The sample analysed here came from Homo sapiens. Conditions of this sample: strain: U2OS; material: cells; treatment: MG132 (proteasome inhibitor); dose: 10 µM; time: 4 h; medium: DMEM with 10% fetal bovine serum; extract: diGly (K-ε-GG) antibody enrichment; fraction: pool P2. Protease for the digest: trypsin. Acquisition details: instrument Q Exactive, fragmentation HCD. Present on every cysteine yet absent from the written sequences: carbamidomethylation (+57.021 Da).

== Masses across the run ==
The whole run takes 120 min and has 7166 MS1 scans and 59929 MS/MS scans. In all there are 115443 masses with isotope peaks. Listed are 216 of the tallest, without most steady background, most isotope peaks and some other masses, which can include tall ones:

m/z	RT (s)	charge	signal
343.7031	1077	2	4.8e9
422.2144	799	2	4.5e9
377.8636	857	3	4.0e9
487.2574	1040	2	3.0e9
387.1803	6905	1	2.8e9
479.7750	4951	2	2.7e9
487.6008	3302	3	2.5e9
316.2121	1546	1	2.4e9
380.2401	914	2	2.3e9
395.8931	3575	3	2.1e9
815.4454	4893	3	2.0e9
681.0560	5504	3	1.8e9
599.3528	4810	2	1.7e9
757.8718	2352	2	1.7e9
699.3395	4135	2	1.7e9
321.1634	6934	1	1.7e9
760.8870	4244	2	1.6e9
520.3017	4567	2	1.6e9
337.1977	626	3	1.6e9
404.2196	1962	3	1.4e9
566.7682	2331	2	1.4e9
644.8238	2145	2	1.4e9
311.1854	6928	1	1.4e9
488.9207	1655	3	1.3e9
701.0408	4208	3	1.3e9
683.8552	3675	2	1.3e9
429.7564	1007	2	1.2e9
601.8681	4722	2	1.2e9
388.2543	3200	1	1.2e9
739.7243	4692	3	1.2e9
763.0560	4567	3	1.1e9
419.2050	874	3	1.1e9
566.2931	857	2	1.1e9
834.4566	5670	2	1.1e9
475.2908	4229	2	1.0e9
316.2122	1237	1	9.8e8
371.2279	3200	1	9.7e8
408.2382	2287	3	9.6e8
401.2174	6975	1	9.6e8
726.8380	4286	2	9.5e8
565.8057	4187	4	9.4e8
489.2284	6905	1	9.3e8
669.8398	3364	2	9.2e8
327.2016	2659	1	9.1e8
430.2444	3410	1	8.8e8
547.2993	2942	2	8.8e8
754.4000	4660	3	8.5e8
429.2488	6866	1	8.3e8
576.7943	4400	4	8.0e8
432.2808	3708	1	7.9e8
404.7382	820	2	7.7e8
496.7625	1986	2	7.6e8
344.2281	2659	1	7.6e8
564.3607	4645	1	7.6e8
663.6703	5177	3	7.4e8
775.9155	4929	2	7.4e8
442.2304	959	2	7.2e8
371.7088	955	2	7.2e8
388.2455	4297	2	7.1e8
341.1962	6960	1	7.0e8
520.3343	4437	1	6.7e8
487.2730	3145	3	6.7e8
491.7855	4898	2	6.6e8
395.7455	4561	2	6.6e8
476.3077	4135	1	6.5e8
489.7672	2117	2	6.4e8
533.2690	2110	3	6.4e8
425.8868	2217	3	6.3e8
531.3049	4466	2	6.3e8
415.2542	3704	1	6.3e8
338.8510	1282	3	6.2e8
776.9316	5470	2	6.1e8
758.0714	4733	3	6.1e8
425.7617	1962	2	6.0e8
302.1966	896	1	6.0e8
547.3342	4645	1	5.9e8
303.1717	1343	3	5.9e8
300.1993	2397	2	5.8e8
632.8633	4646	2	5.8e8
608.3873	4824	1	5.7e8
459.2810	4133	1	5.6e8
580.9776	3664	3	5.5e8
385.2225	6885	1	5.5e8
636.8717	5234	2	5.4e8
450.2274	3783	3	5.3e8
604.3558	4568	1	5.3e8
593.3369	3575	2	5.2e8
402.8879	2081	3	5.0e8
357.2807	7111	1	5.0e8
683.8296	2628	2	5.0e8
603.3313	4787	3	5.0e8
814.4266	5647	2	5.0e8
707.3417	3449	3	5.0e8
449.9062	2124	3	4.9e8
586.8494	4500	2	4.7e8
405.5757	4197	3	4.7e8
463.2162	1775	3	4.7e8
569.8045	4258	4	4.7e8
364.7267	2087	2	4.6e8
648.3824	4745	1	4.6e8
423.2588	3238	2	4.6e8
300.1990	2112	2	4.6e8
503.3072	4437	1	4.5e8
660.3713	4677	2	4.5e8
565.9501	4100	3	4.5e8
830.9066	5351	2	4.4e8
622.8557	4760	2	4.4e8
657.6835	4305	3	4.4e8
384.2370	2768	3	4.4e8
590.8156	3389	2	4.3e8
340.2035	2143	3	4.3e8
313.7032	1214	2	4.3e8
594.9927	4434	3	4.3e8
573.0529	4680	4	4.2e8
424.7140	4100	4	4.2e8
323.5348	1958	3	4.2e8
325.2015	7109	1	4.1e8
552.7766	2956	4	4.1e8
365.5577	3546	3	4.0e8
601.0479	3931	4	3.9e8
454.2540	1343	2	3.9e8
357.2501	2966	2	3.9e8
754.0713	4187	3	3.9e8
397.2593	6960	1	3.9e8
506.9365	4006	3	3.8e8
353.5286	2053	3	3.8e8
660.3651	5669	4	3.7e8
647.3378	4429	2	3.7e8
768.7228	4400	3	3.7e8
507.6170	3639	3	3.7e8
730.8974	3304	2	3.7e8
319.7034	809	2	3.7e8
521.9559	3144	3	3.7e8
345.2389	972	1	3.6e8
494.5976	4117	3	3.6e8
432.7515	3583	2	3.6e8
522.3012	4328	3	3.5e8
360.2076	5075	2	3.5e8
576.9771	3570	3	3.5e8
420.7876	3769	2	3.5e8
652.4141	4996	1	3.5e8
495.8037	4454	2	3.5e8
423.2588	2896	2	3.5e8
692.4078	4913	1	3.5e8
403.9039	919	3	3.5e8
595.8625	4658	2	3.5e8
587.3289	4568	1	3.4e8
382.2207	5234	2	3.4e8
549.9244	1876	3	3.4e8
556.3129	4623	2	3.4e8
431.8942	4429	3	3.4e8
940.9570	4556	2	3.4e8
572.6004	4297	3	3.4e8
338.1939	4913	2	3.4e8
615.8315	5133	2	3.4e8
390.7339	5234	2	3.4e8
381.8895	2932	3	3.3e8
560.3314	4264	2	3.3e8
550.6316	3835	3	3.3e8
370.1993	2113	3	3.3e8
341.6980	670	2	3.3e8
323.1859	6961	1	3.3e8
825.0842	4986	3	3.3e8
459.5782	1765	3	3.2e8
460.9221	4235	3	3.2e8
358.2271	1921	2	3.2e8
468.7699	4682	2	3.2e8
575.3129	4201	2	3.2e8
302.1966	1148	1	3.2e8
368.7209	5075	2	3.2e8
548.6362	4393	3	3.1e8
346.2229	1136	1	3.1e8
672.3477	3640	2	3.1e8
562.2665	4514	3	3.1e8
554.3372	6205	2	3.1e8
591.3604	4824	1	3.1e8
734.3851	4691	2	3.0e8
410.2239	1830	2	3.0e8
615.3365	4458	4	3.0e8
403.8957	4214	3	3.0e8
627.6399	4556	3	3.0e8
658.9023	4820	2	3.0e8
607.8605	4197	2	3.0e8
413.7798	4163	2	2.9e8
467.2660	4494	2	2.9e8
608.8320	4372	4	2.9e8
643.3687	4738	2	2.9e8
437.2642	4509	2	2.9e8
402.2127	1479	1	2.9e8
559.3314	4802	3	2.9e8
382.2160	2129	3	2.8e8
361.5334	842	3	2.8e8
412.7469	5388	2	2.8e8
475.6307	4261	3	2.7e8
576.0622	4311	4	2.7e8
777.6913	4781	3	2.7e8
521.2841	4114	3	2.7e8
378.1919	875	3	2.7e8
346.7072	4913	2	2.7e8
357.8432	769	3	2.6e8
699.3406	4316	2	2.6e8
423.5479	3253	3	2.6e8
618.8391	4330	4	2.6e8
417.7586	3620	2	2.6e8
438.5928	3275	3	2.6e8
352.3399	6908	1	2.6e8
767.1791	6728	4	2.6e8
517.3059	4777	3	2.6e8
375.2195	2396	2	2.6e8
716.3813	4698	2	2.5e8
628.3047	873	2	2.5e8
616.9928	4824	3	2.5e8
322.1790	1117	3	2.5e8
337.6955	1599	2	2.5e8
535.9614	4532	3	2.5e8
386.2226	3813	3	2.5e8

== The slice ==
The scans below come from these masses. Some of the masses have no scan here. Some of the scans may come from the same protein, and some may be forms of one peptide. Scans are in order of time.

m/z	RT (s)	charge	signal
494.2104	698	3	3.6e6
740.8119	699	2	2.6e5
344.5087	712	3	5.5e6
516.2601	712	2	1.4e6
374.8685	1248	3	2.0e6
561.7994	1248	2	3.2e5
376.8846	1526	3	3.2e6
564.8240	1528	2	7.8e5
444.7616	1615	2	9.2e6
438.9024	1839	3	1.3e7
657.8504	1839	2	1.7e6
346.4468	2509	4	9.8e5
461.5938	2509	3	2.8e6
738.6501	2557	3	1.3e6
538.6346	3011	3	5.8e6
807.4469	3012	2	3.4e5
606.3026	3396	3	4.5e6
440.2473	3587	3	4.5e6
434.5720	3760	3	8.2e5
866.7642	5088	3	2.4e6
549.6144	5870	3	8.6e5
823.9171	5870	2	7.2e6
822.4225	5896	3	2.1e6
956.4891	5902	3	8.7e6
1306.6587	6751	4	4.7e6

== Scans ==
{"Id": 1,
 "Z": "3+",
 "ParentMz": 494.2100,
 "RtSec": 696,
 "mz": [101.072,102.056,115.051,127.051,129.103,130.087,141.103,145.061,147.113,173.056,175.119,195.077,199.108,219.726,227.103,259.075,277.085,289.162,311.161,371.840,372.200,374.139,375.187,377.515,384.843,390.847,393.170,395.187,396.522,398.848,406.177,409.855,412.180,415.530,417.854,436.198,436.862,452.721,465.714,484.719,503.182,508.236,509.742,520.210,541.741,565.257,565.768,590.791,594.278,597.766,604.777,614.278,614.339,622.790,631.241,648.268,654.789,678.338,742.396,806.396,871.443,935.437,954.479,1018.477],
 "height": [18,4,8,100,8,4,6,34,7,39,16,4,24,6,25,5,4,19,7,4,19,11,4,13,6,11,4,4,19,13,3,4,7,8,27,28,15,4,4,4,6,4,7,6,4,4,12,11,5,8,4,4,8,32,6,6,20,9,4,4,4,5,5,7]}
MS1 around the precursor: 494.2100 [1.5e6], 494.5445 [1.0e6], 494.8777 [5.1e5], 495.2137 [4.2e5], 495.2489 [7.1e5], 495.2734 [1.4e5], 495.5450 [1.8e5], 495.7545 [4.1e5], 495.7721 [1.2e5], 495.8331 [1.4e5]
Ion assignments:
imm Q: 101.072
imm E: 102.056
a2: 145.061
b2: 173.056
y1: 175.119
y2: 289.162
y3-CH4SO: 372.200
internal PEM[Oxidation]: 374.139
y5-NH3^2: 395.187
y3: 436.198
y9^3: 436.862
internal PEM[Oxidation]E: 503.182
y7-CH4SO^2: 509.742
y7^2: 541.741
y4-CH4SO: 614.339
y9-CH4SO^2: 622.790
internal PEM[Oxidation]EQ: 631.241
y9^2: 654.789
y4: 678.338
y5-CH4SO: 742.396
y5: 806.396
y6-CH4SO: 871.443
y6: 935.437
y7-CH4SO: 1018.477
Matches:
1) GDPEM[Oxidation]EQK[GG]M[Oxidation]NR (99%)
Source protein: Phosphoribosylformylglycinamidine synthase (PFAS, O15067)

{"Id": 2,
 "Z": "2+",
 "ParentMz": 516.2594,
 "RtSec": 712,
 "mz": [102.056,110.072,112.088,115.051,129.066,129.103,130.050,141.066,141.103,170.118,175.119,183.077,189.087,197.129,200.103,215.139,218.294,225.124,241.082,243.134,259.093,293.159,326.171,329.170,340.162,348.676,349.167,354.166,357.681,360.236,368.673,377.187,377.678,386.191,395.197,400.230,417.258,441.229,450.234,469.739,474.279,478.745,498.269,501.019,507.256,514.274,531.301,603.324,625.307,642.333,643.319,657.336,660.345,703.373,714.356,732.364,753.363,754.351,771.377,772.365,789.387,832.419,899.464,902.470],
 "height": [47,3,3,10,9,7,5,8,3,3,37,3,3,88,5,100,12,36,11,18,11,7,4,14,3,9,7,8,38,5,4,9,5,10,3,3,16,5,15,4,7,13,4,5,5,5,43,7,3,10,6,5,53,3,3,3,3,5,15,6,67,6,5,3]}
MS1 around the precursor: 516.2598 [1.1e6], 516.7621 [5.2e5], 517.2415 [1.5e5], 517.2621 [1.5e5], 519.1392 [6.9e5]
Ion assignments:
a1: 102.056
imm R-NH3: 112.088
y1: 175.119
a2: 215.139
b2-H2O: 225.124
internal EE-H2O: 241.082
b2: 243.134
internal EE: 259.093
b3-H2O: 354.166
y5-H2O^2: 386.191
y5^2: 395.197
y2-NH3: 400.230
y2: 417.258
prec-H2O^2: 507.256
y3-NH3: 514.274
y3: 531.301
y4-H2O: 642.333
y4-NH3: 643.319
y4: 660.345
y5-H2O: 771.377
y5-NH3: 772.365
y5: 789.387
y6: 902.470
Matches:
1) ELEENK[GG]R (98%)
Source protein: Microfibrillar-associated protein 1 (MFAP1, P55081)

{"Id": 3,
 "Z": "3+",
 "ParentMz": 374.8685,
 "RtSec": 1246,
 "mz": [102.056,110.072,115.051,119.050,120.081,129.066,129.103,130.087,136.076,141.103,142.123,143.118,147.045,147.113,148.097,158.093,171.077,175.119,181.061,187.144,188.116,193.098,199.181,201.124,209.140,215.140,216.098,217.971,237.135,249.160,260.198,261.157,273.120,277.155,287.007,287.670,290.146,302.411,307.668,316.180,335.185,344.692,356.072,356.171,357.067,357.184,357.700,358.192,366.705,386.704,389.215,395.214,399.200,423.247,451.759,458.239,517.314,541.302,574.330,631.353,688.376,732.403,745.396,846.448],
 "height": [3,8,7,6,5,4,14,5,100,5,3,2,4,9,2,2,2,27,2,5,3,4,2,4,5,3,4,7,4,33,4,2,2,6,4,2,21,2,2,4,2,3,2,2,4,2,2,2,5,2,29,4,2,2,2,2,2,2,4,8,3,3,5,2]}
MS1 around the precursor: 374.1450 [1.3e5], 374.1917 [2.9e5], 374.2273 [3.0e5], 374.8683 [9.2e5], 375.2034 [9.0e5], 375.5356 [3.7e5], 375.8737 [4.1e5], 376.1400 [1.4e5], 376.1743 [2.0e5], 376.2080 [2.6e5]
Ion assignments:
imm Y: 136.076
y1-NH3: 158.093
y1: 175.119
internal LT-CO: 187.144
internal LT: 215.140
internal TN: 216.098
a2: 249.160
y2-NH3: 273.120
b2: 277.155
y2: 290.146
y4-NH3^2: 307.668
y4^2: 316.180
y3: 389.215
internal TNK[GG]: 458.239
y4: 631.353
y5: 745.396
y6: 846.448
Matches:
1) YLTNK[GG]VDR (95%)
Source protein: Phosphoribosylformylglycinamidine synthase (PFAS, O15067)

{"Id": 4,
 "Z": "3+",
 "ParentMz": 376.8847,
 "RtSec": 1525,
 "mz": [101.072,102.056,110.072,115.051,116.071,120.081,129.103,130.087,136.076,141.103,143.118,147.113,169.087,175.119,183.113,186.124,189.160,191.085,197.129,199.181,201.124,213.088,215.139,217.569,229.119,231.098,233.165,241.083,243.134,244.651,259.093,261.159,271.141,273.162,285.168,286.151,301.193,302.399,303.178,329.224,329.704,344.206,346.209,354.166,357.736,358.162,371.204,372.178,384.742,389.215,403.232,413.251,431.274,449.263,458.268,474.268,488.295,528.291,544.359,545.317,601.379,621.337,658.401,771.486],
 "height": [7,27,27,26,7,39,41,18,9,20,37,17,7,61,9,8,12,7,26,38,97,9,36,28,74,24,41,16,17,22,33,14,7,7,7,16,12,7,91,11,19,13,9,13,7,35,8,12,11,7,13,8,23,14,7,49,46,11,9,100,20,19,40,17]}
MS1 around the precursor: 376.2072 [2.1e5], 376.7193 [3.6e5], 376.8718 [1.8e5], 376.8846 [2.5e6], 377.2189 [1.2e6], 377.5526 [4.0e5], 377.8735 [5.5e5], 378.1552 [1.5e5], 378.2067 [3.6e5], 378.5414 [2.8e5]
Ion assignments:
imm Q: 101.072
imm E: 102.056
y1: 175.119
a2: 215.139
b2: 243.134
y3^2: 273.162
y2-H2O: 285.168
y2-NH3: 286.151
y2: 303.178
y4^2: 329.704
b3: 358.162
y3-NH3: 528.291
y3: 545.317
y4: 658.401
y5: 771.486
Matches:
1) LEDIIK[GG]QR (99%)
Source protein: U3 small nucleolar ribonucleoprotein protein MPP10 (MPHOSPH10, O00566)

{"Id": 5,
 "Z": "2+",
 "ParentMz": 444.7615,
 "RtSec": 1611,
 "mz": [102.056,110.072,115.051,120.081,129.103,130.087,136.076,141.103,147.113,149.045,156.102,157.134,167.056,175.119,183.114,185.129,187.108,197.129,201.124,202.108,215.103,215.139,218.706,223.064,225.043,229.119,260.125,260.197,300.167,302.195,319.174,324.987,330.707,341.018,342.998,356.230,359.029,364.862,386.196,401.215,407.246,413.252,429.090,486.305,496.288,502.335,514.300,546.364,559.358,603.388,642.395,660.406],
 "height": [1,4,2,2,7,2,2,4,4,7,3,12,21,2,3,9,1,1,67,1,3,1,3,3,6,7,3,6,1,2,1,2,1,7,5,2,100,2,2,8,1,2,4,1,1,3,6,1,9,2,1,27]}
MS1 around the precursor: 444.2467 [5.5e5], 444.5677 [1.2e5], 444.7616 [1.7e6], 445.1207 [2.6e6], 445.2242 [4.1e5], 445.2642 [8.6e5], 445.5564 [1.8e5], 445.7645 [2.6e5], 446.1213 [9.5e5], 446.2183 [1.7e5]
Ion assignments:
y1-H2O: 129.103
y1-NH3: 130.087
y1: 147.113
a2: 201.124
b2: 229.119
y2: 260.197
y5^2: 330.707
internal TGK[GG]: 401.215
internal GK[GG]L: 413.252
y3: 502.335
internal ITGK[GG]: 514.300
y4: 559.358
y5-H2O: 642.395
y5: 660.406
Matches:
1) DITGK[GG]LK (90%)
Source protein: NAD(P)H dehydrogenase [quinone] 1 (NQO1, P15559)

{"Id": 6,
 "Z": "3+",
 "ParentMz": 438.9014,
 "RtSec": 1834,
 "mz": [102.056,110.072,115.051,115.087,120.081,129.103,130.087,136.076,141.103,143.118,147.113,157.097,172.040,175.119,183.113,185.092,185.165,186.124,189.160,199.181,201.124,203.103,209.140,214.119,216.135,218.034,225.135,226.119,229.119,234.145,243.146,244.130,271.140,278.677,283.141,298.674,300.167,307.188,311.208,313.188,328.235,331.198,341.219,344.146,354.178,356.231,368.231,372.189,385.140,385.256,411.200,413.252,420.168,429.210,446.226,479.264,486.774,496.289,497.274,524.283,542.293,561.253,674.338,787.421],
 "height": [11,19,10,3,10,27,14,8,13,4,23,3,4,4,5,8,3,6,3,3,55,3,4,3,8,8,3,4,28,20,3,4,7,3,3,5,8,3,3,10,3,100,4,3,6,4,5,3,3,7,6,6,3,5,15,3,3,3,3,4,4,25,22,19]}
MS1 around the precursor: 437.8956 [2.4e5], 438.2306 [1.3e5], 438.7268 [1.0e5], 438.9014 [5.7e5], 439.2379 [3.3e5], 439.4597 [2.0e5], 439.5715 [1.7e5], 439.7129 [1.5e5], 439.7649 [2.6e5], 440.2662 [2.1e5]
Ion assignments:
imm E: 102.056
y1-H2O: 129.103
y1-NH3: 130.087
y1: 147.113
y3-H2O^2: 157.097
internal PS: 185.092
a2: 201.124
y2-H2O: 216.135
b2: 229.119
y2: 234.145
internal GK[GG]: 300.167
y3-H2O: 313.188
internal K[GG]L-CO: 328.235
y3: 331.198
internal LDD: 344.146
internal K[GG]L: 356.231
internal EGK[GG]-H2O: 411.200
internal GK[GG]L: 413.252
internal EGK[GG]: 429.210
y4: 446.226
internal EGK[GG]L: 542.293
y5: 561.253
y6: 674.338
y7: 787.421
Matches:
1) VEGK[GG]LLDDPSK (99%)
Source protein: SWI/SNF-related matrix-associated actin-dependent regulator of chromatin subfamily D member 2 (SMARCD2, Q92925) (or a close relative)

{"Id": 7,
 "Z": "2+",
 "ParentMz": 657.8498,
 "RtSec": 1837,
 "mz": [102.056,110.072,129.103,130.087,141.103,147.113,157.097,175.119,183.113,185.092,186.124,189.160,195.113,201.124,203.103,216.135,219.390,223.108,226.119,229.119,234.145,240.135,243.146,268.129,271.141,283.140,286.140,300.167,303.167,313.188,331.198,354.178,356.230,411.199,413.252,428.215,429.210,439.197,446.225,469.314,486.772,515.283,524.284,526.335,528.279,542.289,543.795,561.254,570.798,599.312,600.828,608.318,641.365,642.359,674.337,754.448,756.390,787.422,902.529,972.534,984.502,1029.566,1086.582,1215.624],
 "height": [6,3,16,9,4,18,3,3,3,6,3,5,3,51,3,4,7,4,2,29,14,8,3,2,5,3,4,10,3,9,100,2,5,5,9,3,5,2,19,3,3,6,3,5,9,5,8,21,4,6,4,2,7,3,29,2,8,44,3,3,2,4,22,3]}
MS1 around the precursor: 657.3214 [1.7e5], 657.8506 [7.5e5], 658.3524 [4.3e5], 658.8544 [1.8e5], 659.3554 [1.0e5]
The same neutral mass as scan 6, in a different charge state and at about the same time. Recurring here: that scan's b2, y1, y2, y3, y4, y5, y6 and y7.
Ion assignments:
imm E: 102.056
y1-H2O: 129.103
y1-NH3: 130.087
y1: 147.113
internal PS-CO: 157.097
internal PS: 185.092
a2: 201.124
y2-H2O: 216.135
b2: 229.119
y2: 234.145
b3-H2O: 268.129
b3: 286.140
internal GK[GG]: 300.167
y3-H2O: 313.188
y3: 331.198
internal K[GG]L: 356.230
internal EGK[GG]-H2O: 411.199
internal GK[GG]L: 413.252
y4-H2O: 428.215
internal EGK[GG]: 429.210
y4: 446.225
internal K[GG]LL: 469.314
y8^2: 515.283
internal GK[GG]LL: 526.335
b4: 528.279
y9^2: 543.795
y5: 561.254
y10-H2O^2: 599.312
y10^2: 608.318
b5: 641.365
y6: 674.337
b6: 754.448
y7: 787.422
b8: 984.502
y8: 1029.566
y9: 1086.582
y10: 1215.624
Matches:
1) VEGK[GG]LLDDPSK (99%)
Source protein: SWI/SNF-related matrix-associated actin-dependent regulator of chromatin subfamily D member 2 (SMARCD2, Q92925) (or a close relative)

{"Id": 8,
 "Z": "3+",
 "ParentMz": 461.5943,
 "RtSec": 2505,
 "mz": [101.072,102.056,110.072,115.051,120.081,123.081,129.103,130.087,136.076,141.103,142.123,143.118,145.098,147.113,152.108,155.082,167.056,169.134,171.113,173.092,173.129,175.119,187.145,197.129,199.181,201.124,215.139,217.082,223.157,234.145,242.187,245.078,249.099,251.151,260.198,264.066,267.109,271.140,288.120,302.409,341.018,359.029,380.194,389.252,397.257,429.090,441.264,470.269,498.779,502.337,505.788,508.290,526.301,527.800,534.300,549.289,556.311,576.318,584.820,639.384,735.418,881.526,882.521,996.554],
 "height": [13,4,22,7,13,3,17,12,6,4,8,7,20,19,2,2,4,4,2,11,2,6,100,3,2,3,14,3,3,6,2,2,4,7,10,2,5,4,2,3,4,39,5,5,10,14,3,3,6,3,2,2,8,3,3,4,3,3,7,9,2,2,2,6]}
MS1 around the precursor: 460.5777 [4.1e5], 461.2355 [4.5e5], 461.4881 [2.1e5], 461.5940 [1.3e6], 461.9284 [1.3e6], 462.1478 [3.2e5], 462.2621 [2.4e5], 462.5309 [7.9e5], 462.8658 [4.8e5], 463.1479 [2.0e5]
Ion assignments:
imm E: 102.056
imm H: 110.072
y1-H2O: 129.103
y1-NH3: 130.087
internal TA-CO: 145.098
y1: 147.113
internal TA-H2O: 155.082
internal TA: 173.092
a2: 187.145
b2-H2O: 197.129
b2: 215.139
internal HL-CO: 223.157
y2-H2O: 242.187
internal EH-H2O: 249.099
internal HL: 251.151
y2: 260.198
internal EH: 267.109
internal TAD: 288.120
internal LEH: 380.194
y3: 397.257
y6^2: 441.264
y7^2: 498.779
y4-H2O: 508.290
y4: 526.301
y8^2: 534.300
y9^2: 584.820
y5: 639.384
y6: 881.526
y7: 996.554
Matches:
1) TLTADK[GG]LEHLK (99%)
Source protein: BLOC-2 complex member HPS5 (HPS5, Q9UPZ3)

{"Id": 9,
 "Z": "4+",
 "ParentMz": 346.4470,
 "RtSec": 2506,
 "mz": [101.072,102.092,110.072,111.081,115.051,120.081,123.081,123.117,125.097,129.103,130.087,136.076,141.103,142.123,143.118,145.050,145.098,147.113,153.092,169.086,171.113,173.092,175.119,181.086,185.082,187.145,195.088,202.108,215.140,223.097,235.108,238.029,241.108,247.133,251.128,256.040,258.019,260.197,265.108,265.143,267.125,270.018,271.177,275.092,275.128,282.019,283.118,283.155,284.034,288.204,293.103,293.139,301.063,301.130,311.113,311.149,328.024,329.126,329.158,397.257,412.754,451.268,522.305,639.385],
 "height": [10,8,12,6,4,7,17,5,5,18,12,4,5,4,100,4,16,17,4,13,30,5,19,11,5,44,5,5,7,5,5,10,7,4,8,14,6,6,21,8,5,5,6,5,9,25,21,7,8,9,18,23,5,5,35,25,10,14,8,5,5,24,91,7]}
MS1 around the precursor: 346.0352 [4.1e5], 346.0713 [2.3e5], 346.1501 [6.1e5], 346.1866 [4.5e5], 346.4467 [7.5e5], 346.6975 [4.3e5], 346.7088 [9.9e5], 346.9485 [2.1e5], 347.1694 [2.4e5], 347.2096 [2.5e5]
Same neutral mass as scan 8, in a different charge state and at about the same time. Shared peaks include scan 8's b2, y1, y2, y3 and y5.
Ion assignments:
imm H: 110.072
y1-H2O: 129.103
y1-NH3: 130.087
y1: 147.113
a2: 187.145
b2: 215.140
y2: 260.197
y3: 397.257
y5: 639.385
Matches:
1) TLTADK[GG]LEHLK (90%)
Source protein: BLOC-2 complex member HPS5 (HPS5, Q9UPZ3)

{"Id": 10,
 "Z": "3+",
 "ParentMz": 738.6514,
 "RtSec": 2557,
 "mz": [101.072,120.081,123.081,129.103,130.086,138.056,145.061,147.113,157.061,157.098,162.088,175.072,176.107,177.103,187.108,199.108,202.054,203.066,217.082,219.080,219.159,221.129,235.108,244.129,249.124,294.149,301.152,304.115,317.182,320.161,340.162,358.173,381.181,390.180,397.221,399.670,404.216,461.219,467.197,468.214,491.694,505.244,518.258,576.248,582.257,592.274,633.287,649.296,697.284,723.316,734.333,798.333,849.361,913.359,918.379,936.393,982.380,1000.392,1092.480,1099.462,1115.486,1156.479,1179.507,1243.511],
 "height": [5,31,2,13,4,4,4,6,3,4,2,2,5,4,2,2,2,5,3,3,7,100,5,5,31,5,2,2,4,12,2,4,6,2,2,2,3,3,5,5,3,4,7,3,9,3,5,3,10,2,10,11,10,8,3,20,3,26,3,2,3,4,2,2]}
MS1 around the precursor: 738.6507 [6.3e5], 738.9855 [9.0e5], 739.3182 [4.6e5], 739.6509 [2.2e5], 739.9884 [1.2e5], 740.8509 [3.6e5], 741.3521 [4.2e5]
Ion assignments:
imm F: 120.081
y1-H2O: 129.103
y1-NH3: 130.086
internal SG: 145.061
y1: 147.113
internal SS-H2O: 157.061
internal GV: 157.098
internal SS: 175.072
internal VS: 187.108
internal SD: 203.066
internal DT: 217.082
internal AM[Oxidation]: 219.080
a2: 221.129
internal FS: 235.108
internal SGV: 244.129
b2: 249.124
y2: 294.149
internal SDT: 304.115
y3-CH4SO: 317.182
b3: 320.161
internal K[GG]D: 358.173
y3: 381.181
internal M[Oxidation]K[GG]: 390.180
y7^2: 399.670
y4-CH4SO: 404.216
internal AM[Oxidation]K[GG]: 461.219
b4: 467.197
y4: 468.214
y9-H2O^2: 491.694
internal K[GG]DF: 505.244
y5-CH4SO: 518.258
internal AM[Oxidation]K[GG]D: 576.248
y5: 582.257
internal K[GG]DFS: 592.274
y6-CH4SO: 633.287
y6: 697.284
y7-CH4SO: 734.333
y7: 798.333
y8-CH4SO: 849.361
y8: 913.359
y9-CH4SO: 936.393
y9-H2O: 982.380
y9: 1000.392
y11-CH4SO: 1092.480
y10: 1099.462
b9: 1115.486
y11: 1156.479
y12: 1243.511
Matches:
1) TFAM[Oxidation]K[GG]DFSGVSDTDNSSM[Oxidation]K (99%)
Source protein: BLOC-2 complex member HPS5 (HPS5, Q9UPZ3)

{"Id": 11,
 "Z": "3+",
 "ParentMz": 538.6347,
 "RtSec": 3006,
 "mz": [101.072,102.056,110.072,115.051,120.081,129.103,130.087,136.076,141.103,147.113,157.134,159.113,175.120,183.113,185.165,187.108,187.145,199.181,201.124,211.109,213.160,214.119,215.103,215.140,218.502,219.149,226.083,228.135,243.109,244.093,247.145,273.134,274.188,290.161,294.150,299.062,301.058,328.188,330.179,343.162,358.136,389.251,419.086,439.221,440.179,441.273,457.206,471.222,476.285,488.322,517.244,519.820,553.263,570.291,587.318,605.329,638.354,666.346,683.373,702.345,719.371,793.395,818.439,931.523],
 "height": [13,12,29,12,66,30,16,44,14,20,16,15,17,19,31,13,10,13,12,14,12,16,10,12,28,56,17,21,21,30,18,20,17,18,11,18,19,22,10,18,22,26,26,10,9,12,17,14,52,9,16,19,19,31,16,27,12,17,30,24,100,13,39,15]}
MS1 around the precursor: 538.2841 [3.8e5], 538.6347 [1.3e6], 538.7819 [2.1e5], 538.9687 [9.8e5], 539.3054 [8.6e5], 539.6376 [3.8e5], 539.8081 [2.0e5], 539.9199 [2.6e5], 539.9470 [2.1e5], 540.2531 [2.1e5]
Ion assignments:
imm Q: 101.072
imm E: 102.056
y1-H2O: 129.103
y1-NH3: 130.087
y1: 147.113
b2-NH3: 211.109
b2: 228.135
internal DVL: 328.188
internal QDV: 343.162
internal NQD: 358.136
y2: 389.251
internal DVLL: 441.273
internal NQDV: 457.206
b4: 471.222
y3: 476.285
b5-NH3: 553.263
b5: 570.291
y4-H2O: 587.318
y4: 605.329
b6-NH3: 666.346
b6: 683.373
y5-NH3: 702.345
y5: 719.371
y6: 818.439
y7: 931.523
Matches:
1) LNQDVLLVNESK[GG]K (99%)
Source protein: BLOC-2 complex member HPS5 (HPS5, Q9UPZ3)

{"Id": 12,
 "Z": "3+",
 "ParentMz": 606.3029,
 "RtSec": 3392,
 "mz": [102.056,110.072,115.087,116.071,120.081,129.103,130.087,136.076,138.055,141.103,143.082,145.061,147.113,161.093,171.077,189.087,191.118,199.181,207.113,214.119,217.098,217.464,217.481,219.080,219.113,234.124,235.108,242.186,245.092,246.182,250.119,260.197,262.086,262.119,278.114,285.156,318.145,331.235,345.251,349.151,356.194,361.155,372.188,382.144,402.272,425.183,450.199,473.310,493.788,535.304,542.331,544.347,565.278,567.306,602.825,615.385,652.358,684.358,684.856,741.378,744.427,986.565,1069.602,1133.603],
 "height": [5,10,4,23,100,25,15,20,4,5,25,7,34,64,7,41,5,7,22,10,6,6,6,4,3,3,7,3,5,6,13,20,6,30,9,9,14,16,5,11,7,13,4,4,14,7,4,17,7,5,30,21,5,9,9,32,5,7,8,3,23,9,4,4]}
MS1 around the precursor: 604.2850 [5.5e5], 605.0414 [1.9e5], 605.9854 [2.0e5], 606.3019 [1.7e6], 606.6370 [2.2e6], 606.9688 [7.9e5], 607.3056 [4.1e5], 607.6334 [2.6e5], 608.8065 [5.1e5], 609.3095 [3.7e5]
Ion assignments:
imm E: 102.056
internal AA-CO: 115.087
imm F: 120.081
y1-H2O: 129.103
y1-NH3: 130.087
imm Y: 136.076
internal AA: 143.082
y1: 147.113
a2: 161.093
b2-H2O: 171.077
b2: 189.087
internal SF-CO: 207.113
internal AAA: 214.119
internal SF-H2O: 217.098
internal AM[Oxidation]: 219.080
internal FN-CO: 234.124
internal SF: 235.108
y2-H2O: 242.186
internal NY-CO: 250.119
y2: 260.197
internal FN: 262.119
internal NY: 278.114
internal AAAA: 285.156
b3-H2O: 318.145
y3: 331.235
internal SFN: 349.151
internal K[GG]E: 372.188
internal YAM[Oxidation]: 382.144
y4: 402.272
internal FNY: 425.183
b4: 450.199
y5: 473.310
y9^2: 493.788
y10-CH4SO^2: 535.304
y6: 544.347
y10^2: 567.306
y11^2: 602.825
y7: 615.385
y12-CH4SO^2: 652.358
y12^2: 684.358
y12^2 M+1: 684.856
y13^2: 741.378
y8: 744.427
y9: 986.565
y10-CH4SO: 1069.602
y10: 1133.603
Matches:
1) TSFNYAM[Oxidation]K[GG]EAAAAALK (99%)
Source protein: NAD(P)H dehydrogenase [quinone] 1 (NQO1, P15559)

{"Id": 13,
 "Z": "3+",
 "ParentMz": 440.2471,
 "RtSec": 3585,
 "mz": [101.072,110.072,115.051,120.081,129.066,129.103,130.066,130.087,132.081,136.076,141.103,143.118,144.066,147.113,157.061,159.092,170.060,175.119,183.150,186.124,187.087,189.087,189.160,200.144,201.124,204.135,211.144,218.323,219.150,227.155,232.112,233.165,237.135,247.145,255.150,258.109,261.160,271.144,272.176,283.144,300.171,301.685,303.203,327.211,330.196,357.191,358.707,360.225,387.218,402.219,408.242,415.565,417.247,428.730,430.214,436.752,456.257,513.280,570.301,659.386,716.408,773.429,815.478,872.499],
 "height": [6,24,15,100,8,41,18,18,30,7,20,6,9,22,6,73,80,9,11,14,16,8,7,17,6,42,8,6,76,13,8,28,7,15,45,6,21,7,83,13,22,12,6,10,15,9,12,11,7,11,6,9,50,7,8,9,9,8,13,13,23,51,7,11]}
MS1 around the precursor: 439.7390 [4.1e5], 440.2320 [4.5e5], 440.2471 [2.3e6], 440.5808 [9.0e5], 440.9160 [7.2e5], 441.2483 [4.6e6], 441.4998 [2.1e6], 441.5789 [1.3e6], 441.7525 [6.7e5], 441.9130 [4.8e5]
Ion assignments:
internal GG: 115.051
imm F: 120.081
y1-H2O: 129.103
y1-NH3: 130.087
y1: 147.113
imm W: 159.092
y2-H2O: 186.124
y2: 204.135
internal FV-CO: 219.150
internal IF-CO: 233.165
internal FV: 247.145
internal IF: 261.160
a2: 272.176
b2: 300.171
y3: 303.203
y6^2: 330.196
internal GGK[GG]: 357.191
y7^2: 358.707
y4: 360.225
y8^2: 387.218
y5: 417.247
y9^2: 436.752
internal VGGK[GG]: 456.257
y6: 659.386
y7: 716.408
y8: 773.429
y9: 872.499
Matches:
1) WIFVGGK[GG]GGVGK (99%)
Source protein: ATPase GET3 (GET3, O43681)

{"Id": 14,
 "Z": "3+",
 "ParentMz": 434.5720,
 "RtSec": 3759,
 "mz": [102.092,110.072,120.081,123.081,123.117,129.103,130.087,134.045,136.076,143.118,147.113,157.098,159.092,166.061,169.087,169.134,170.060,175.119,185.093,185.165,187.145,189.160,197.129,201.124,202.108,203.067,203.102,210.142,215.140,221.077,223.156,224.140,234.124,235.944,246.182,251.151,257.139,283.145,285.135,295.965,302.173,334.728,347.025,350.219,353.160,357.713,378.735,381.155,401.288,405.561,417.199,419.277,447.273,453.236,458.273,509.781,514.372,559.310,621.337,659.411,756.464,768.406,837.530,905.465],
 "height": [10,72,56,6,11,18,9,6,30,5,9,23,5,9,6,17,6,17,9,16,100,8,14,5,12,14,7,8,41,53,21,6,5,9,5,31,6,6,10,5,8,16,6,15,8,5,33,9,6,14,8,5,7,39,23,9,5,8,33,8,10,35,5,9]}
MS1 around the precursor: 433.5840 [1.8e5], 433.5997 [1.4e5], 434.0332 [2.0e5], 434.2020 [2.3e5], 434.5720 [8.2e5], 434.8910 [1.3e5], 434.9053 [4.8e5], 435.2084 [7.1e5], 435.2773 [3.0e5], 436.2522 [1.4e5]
Ion assignments:
imm H: 110.072
imm F: 120.081
imm Y: 136.076
a2: 157.098
b2: 185.093
y2: 203.102
internal VLH: 350.219
y10^3: 405.561
internal PVLH: 447.273
y7^2: 453.236
y4: 458.273
y8^2: 509.781
y9^2: 559.310
y5: 621.337
y6: 768.406
y7: 905.465
Matches:
1) SPVLHFYVRPS (99%)
Source protein: Phosphoribosylformylglycinamidine synthase (PFAS, O15067)

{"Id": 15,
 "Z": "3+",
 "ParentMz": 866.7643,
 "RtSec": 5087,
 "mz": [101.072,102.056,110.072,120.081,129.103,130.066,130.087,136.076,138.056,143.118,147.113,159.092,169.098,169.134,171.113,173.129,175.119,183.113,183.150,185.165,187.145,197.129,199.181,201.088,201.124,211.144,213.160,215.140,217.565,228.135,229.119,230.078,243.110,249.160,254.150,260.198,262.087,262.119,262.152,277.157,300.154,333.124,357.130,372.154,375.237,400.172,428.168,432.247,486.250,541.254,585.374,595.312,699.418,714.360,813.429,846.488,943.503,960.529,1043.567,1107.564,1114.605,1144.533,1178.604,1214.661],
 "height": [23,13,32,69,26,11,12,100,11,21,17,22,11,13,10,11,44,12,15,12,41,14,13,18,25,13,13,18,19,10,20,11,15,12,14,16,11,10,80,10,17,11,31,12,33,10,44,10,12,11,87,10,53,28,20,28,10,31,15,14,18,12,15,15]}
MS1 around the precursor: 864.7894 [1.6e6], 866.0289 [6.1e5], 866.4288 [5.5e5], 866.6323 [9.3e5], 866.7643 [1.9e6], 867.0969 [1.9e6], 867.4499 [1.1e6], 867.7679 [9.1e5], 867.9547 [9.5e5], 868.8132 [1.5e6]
Ion assignments:
imm E: 102.056
imm F: 120.081
imm Y: 136.076
imm W: 159.092
internal IS-CO: 173.129
y1: 175.119
internal IS-H2O: 183.113
internal PI-CO: 183.150
internal IS: 201.124
internal PI: 211.144
internal EV: 229.119
internal LY-CO: 249.160
internal M[Oxidation]N: 262.087
internal NF: 262.119
y2: 262.152
internal LY: 277.157
internal AM[Oxidation]N: 333.124
y3: 375.237
b3: 486.250
y5: 585.374
y6: 699.418
b5: 714.360
b6: 813.429
y7: 846.488
y8-NH3: 943.503
y8: 960.529
y9-CH4SO: 1043.567
y9: 1107.564
y10-CH4SO: 1114.605
b9: 1144.533
y10: 1178.604
Matches:
1) K[GG]GWEVVESDLYAM[Oxidation]NFNPIISR (99%)
Source protein: NAD(P)H dehydrogenase [quinone] 1 (NQO1, P15559)

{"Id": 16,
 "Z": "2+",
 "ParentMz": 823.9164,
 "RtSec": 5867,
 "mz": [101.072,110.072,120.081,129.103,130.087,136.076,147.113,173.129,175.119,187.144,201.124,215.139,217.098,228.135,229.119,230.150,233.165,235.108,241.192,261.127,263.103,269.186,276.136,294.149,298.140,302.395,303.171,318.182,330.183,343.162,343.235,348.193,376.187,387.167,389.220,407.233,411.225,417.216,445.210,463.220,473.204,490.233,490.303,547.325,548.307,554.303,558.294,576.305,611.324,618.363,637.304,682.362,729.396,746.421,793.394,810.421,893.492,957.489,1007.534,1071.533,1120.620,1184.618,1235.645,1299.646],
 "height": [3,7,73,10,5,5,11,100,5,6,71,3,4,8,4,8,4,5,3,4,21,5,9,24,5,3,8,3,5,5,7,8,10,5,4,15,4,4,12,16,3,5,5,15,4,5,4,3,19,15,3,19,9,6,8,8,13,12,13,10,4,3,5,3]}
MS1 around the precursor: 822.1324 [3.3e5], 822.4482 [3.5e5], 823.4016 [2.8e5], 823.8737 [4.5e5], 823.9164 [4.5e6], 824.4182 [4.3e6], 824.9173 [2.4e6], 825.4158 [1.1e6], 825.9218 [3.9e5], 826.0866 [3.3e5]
Ion assignments:
imm Q: 101.072
imm F: 120.081
y1-H2O: 129.103
y1-NH3: 130.087
y1: 147.113
a2: 173.129
b2: 201.124
internal LN: 228.135
internal DL: 229.119
y2-CH4SO: 230.150
internal FD-CO: 235.108
internal LM[Oxidation]: 261.127
internal FD: 263.103
internal FQ: 276.136
y2: 294.149
internal GFL: 318.182
b3-H2O: 330.183
internal DLN: 343.162
y3-CH4SO: 343.235
b3: 348.193
internal LFD: 376.187
y3-H2O: 389.220
y3: 407.233
b4-H2O: 445.210
b4: 463.220
internal FDLN: 490.233
y4-CH4SO: 490.303
y5-CH4SO: 547.325
a5: 548.307
y4: 554.303
b5-H2O: 558.294
b5: 576.305
y5: 611.324
y6-CH4SO: 618.363
y6: 682.362
y7-CH4SO: 746.421
y7-NH3: 793.394
y7: 810.421
y8-CH4SO: 893.492
y8: 957.489
y9-CH4SO: 1007.534
y9: 1071.533
y10-CH4SO: 1120.620
y10: 1184.618
y11-CH4SO: 1235.645
y11: 1299.646
Matches:
1) SLFDLNFQAGFLM[Oxidation]K (99%)
Source protein: NAD(P)H dehydrogenase [quinone] 1 (NQO1, P15559)

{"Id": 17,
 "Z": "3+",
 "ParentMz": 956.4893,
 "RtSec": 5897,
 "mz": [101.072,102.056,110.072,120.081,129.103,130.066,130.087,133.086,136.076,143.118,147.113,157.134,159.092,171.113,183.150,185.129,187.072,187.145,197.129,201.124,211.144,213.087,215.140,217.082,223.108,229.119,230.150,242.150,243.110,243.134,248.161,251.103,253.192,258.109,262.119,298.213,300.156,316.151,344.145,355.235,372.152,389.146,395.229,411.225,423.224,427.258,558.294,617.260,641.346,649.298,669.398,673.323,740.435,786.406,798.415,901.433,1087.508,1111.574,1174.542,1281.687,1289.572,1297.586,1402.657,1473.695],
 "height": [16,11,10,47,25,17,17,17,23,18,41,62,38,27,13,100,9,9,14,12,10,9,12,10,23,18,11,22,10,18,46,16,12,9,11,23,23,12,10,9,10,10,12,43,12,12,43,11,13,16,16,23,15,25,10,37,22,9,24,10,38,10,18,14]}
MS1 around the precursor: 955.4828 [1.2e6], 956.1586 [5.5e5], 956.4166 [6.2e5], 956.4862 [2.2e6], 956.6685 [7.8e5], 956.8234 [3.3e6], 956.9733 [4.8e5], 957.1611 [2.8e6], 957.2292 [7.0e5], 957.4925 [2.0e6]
Ion assignments:
imm Q: 101.072
imm E: 102.056
imm F: 120.081
y1-H2O: 129.103
y1-NH3: 130.087
imm Y: 136.076
internal LG-CO: 143.118
y1: 147.113
a2: 157.134
imm W: 159.092
internal LG: 171.113
b2: 185.129
internal LD-CO: 201.124
internal LE-CO: 215.140
internal LD: 229.119
y2-H2O: 230.150
internal GLA: 242.150
internal NQ: 243.110
internal LE: 243.134
y2: 248.161
internal QE: 258.109
b3: 298.213
internal ELG: 300.156
internal LDS: 316.151
internal DLD: 344.145
internal LGLA: 355.235
internal NQE: 372.152
internal DSW: 389.146
y3: 411.225
b4: 427.258
y4: 558.294
b11^2: 641.346
b5: 669.398
y5: 673.323
b6: 740.435
y6: 786.406
y7: 901.433
y8: 1087.508
b9: 1111.574
y9: 1174.542
b11: 1281.687
y10: 1289.572
y11: 1402.657
y12: 1473.695
Matches:
1) LALEK[GG]ANQELGLALDSWDLDFYTK (99%)
Source protein: Phosphoribosylformylglycinamidine synthase (PFAS, O15067)

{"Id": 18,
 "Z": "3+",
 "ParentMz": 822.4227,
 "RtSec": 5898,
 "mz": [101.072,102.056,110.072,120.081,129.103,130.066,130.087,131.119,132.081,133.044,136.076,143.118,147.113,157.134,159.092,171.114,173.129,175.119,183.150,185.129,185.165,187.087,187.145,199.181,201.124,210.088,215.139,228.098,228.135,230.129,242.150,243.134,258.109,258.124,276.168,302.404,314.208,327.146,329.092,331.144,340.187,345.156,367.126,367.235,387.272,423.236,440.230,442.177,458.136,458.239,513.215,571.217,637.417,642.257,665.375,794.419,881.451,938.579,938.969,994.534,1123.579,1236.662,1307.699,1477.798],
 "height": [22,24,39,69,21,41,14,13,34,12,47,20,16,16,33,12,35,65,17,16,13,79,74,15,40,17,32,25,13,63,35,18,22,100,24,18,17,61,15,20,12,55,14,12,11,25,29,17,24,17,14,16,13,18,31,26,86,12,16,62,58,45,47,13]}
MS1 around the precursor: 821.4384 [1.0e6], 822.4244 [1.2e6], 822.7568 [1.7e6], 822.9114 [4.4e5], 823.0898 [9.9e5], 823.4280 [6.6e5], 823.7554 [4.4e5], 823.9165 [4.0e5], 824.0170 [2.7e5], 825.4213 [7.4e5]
Ion assignments:
imm Q: 101.072
imm E: 102.056
imm F: 120.081
imm C(cam): 133.044
internal GL-CO: 143.118
internal LA-CO: 157.134
imm W: 159.092
internal GL: 171.114
internal SL-CO: 173.129
y1: 175.119
internal LA: 185.129
internal SL: 201.124
internal LE-CO: 215.139
a2: 230.129
internal LQ: 242.150
internal LE: 243.134
internal QE: 258.109
b2: 258.124
y2: 276.168
internal SLL: 314.208
b3-H2O: 327.146
internal CGL: 331.144
b3: 345.156
y3: 423.236
b4-H2O: 440.230
b4: 458.239
y4: 665.375
y5: 794.419
y6: 881.451
y15-H2O^2: 938.969
y7: 994.534
y8: 1123.579
y9: 1236.662
y10: 1307.699
y12: 1477.798
Matches:
1) AWSLLQECGLALELSEK[GG]FTR (99%)
Source protein: BLOC-2 complex member HPS5 (HPS5, Q9UPZ3)

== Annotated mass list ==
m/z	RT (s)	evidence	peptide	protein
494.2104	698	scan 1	GDPEM[Oxidation]EQK[GG]M[Oxidation]NR	PFAS
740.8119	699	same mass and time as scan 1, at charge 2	GDPEM[Oxidation]EQK[GG]M[Oxidation]NR	PFAS
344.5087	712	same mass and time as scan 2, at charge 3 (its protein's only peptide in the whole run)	ELEENK[GG]R	MFAP1 (rests on one peptide)
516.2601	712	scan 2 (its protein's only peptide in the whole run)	ELEENK[GG]R	MFAP1 (rests on one peptide)
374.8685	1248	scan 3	YLTNK[GG]VDR	PFAS
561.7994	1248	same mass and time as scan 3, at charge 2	YLTNK[GG]VDR	PFAS
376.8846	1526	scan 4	LEDIIK[GG]QR	MPHOSPH10
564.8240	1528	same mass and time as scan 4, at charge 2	LEDIIK[GG]QR	MPHOSPH10
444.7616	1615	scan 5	DITGK[GG]LK	NQO1
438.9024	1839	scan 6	VEGK[GG]LLDDPSK	SMARCD2 (or a close relative)
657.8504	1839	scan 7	VEGK[GG]LLDDPSK	SMARCD2 (or a close relative)
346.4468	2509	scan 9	TLTADK[GG]LEHLK	HPS5
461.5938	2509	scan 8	TLTADK[GG]LEHLK	HPS5
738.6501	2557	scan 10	TFAM[Oxidation]K[GG]DFSGVSDTDNSSM[Oxidation]K	HPS5
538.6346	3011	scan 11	LNQDVLLVNESK[GG]K	HPS5
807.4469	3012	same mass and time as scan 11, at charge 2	LNQDVLLVNESK[GG]K	HPS5
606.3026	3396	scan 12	TSFNYAM[Oxidation]K[GG]EAAAAALK	NQO1
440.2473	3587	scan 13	WIFVGGK[GG]GGVGK	GET3
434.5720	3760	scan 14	SPVLHFYVRPS	PFAS
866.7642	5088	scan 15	K[GG]GWEVVESDLYAM[Oxidation]NFNPIISR	NQO1
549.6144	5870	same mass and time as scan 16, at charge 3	SLFDLNFQAGFLM[Oxidation]K	NQO1
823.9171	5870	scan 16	SLFDLNFQAGFLM[Oxidation]K	NQO1
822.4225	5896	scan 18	AWSLLQECGLALELSEK[GG]FTR	HPS5
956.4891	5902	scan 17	LALEK[GG]ANQELGLALDSWDLDFYTK	PFAS
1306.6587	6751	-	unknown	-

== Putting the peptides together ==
- Scans 1, 3, 14 and 17: 4 peptides of Phosphoribosylformylglycinamidine synthase (PFAS, O15067). These scans cover residues 2-12, 182-205, 487-497 and 679-686 of its 1338 residues.
- Scans 5, 12, 15 and 16: 4 peptides of NAD(P)H dehydrogenase [quinone] 1 (NQO1, P15559). These scans cover residues 16-31, 33-53, 55-61 and 227-240 of its 274 residues.
- Scans 8, 9, 10, 11 and 18: 4 peptides of BLOC-2 complex member HPS5 (HPS5, Q9UPZ3). These scans cover residues 392-402, 650-681 and 1078-1097 of its 1129 residues.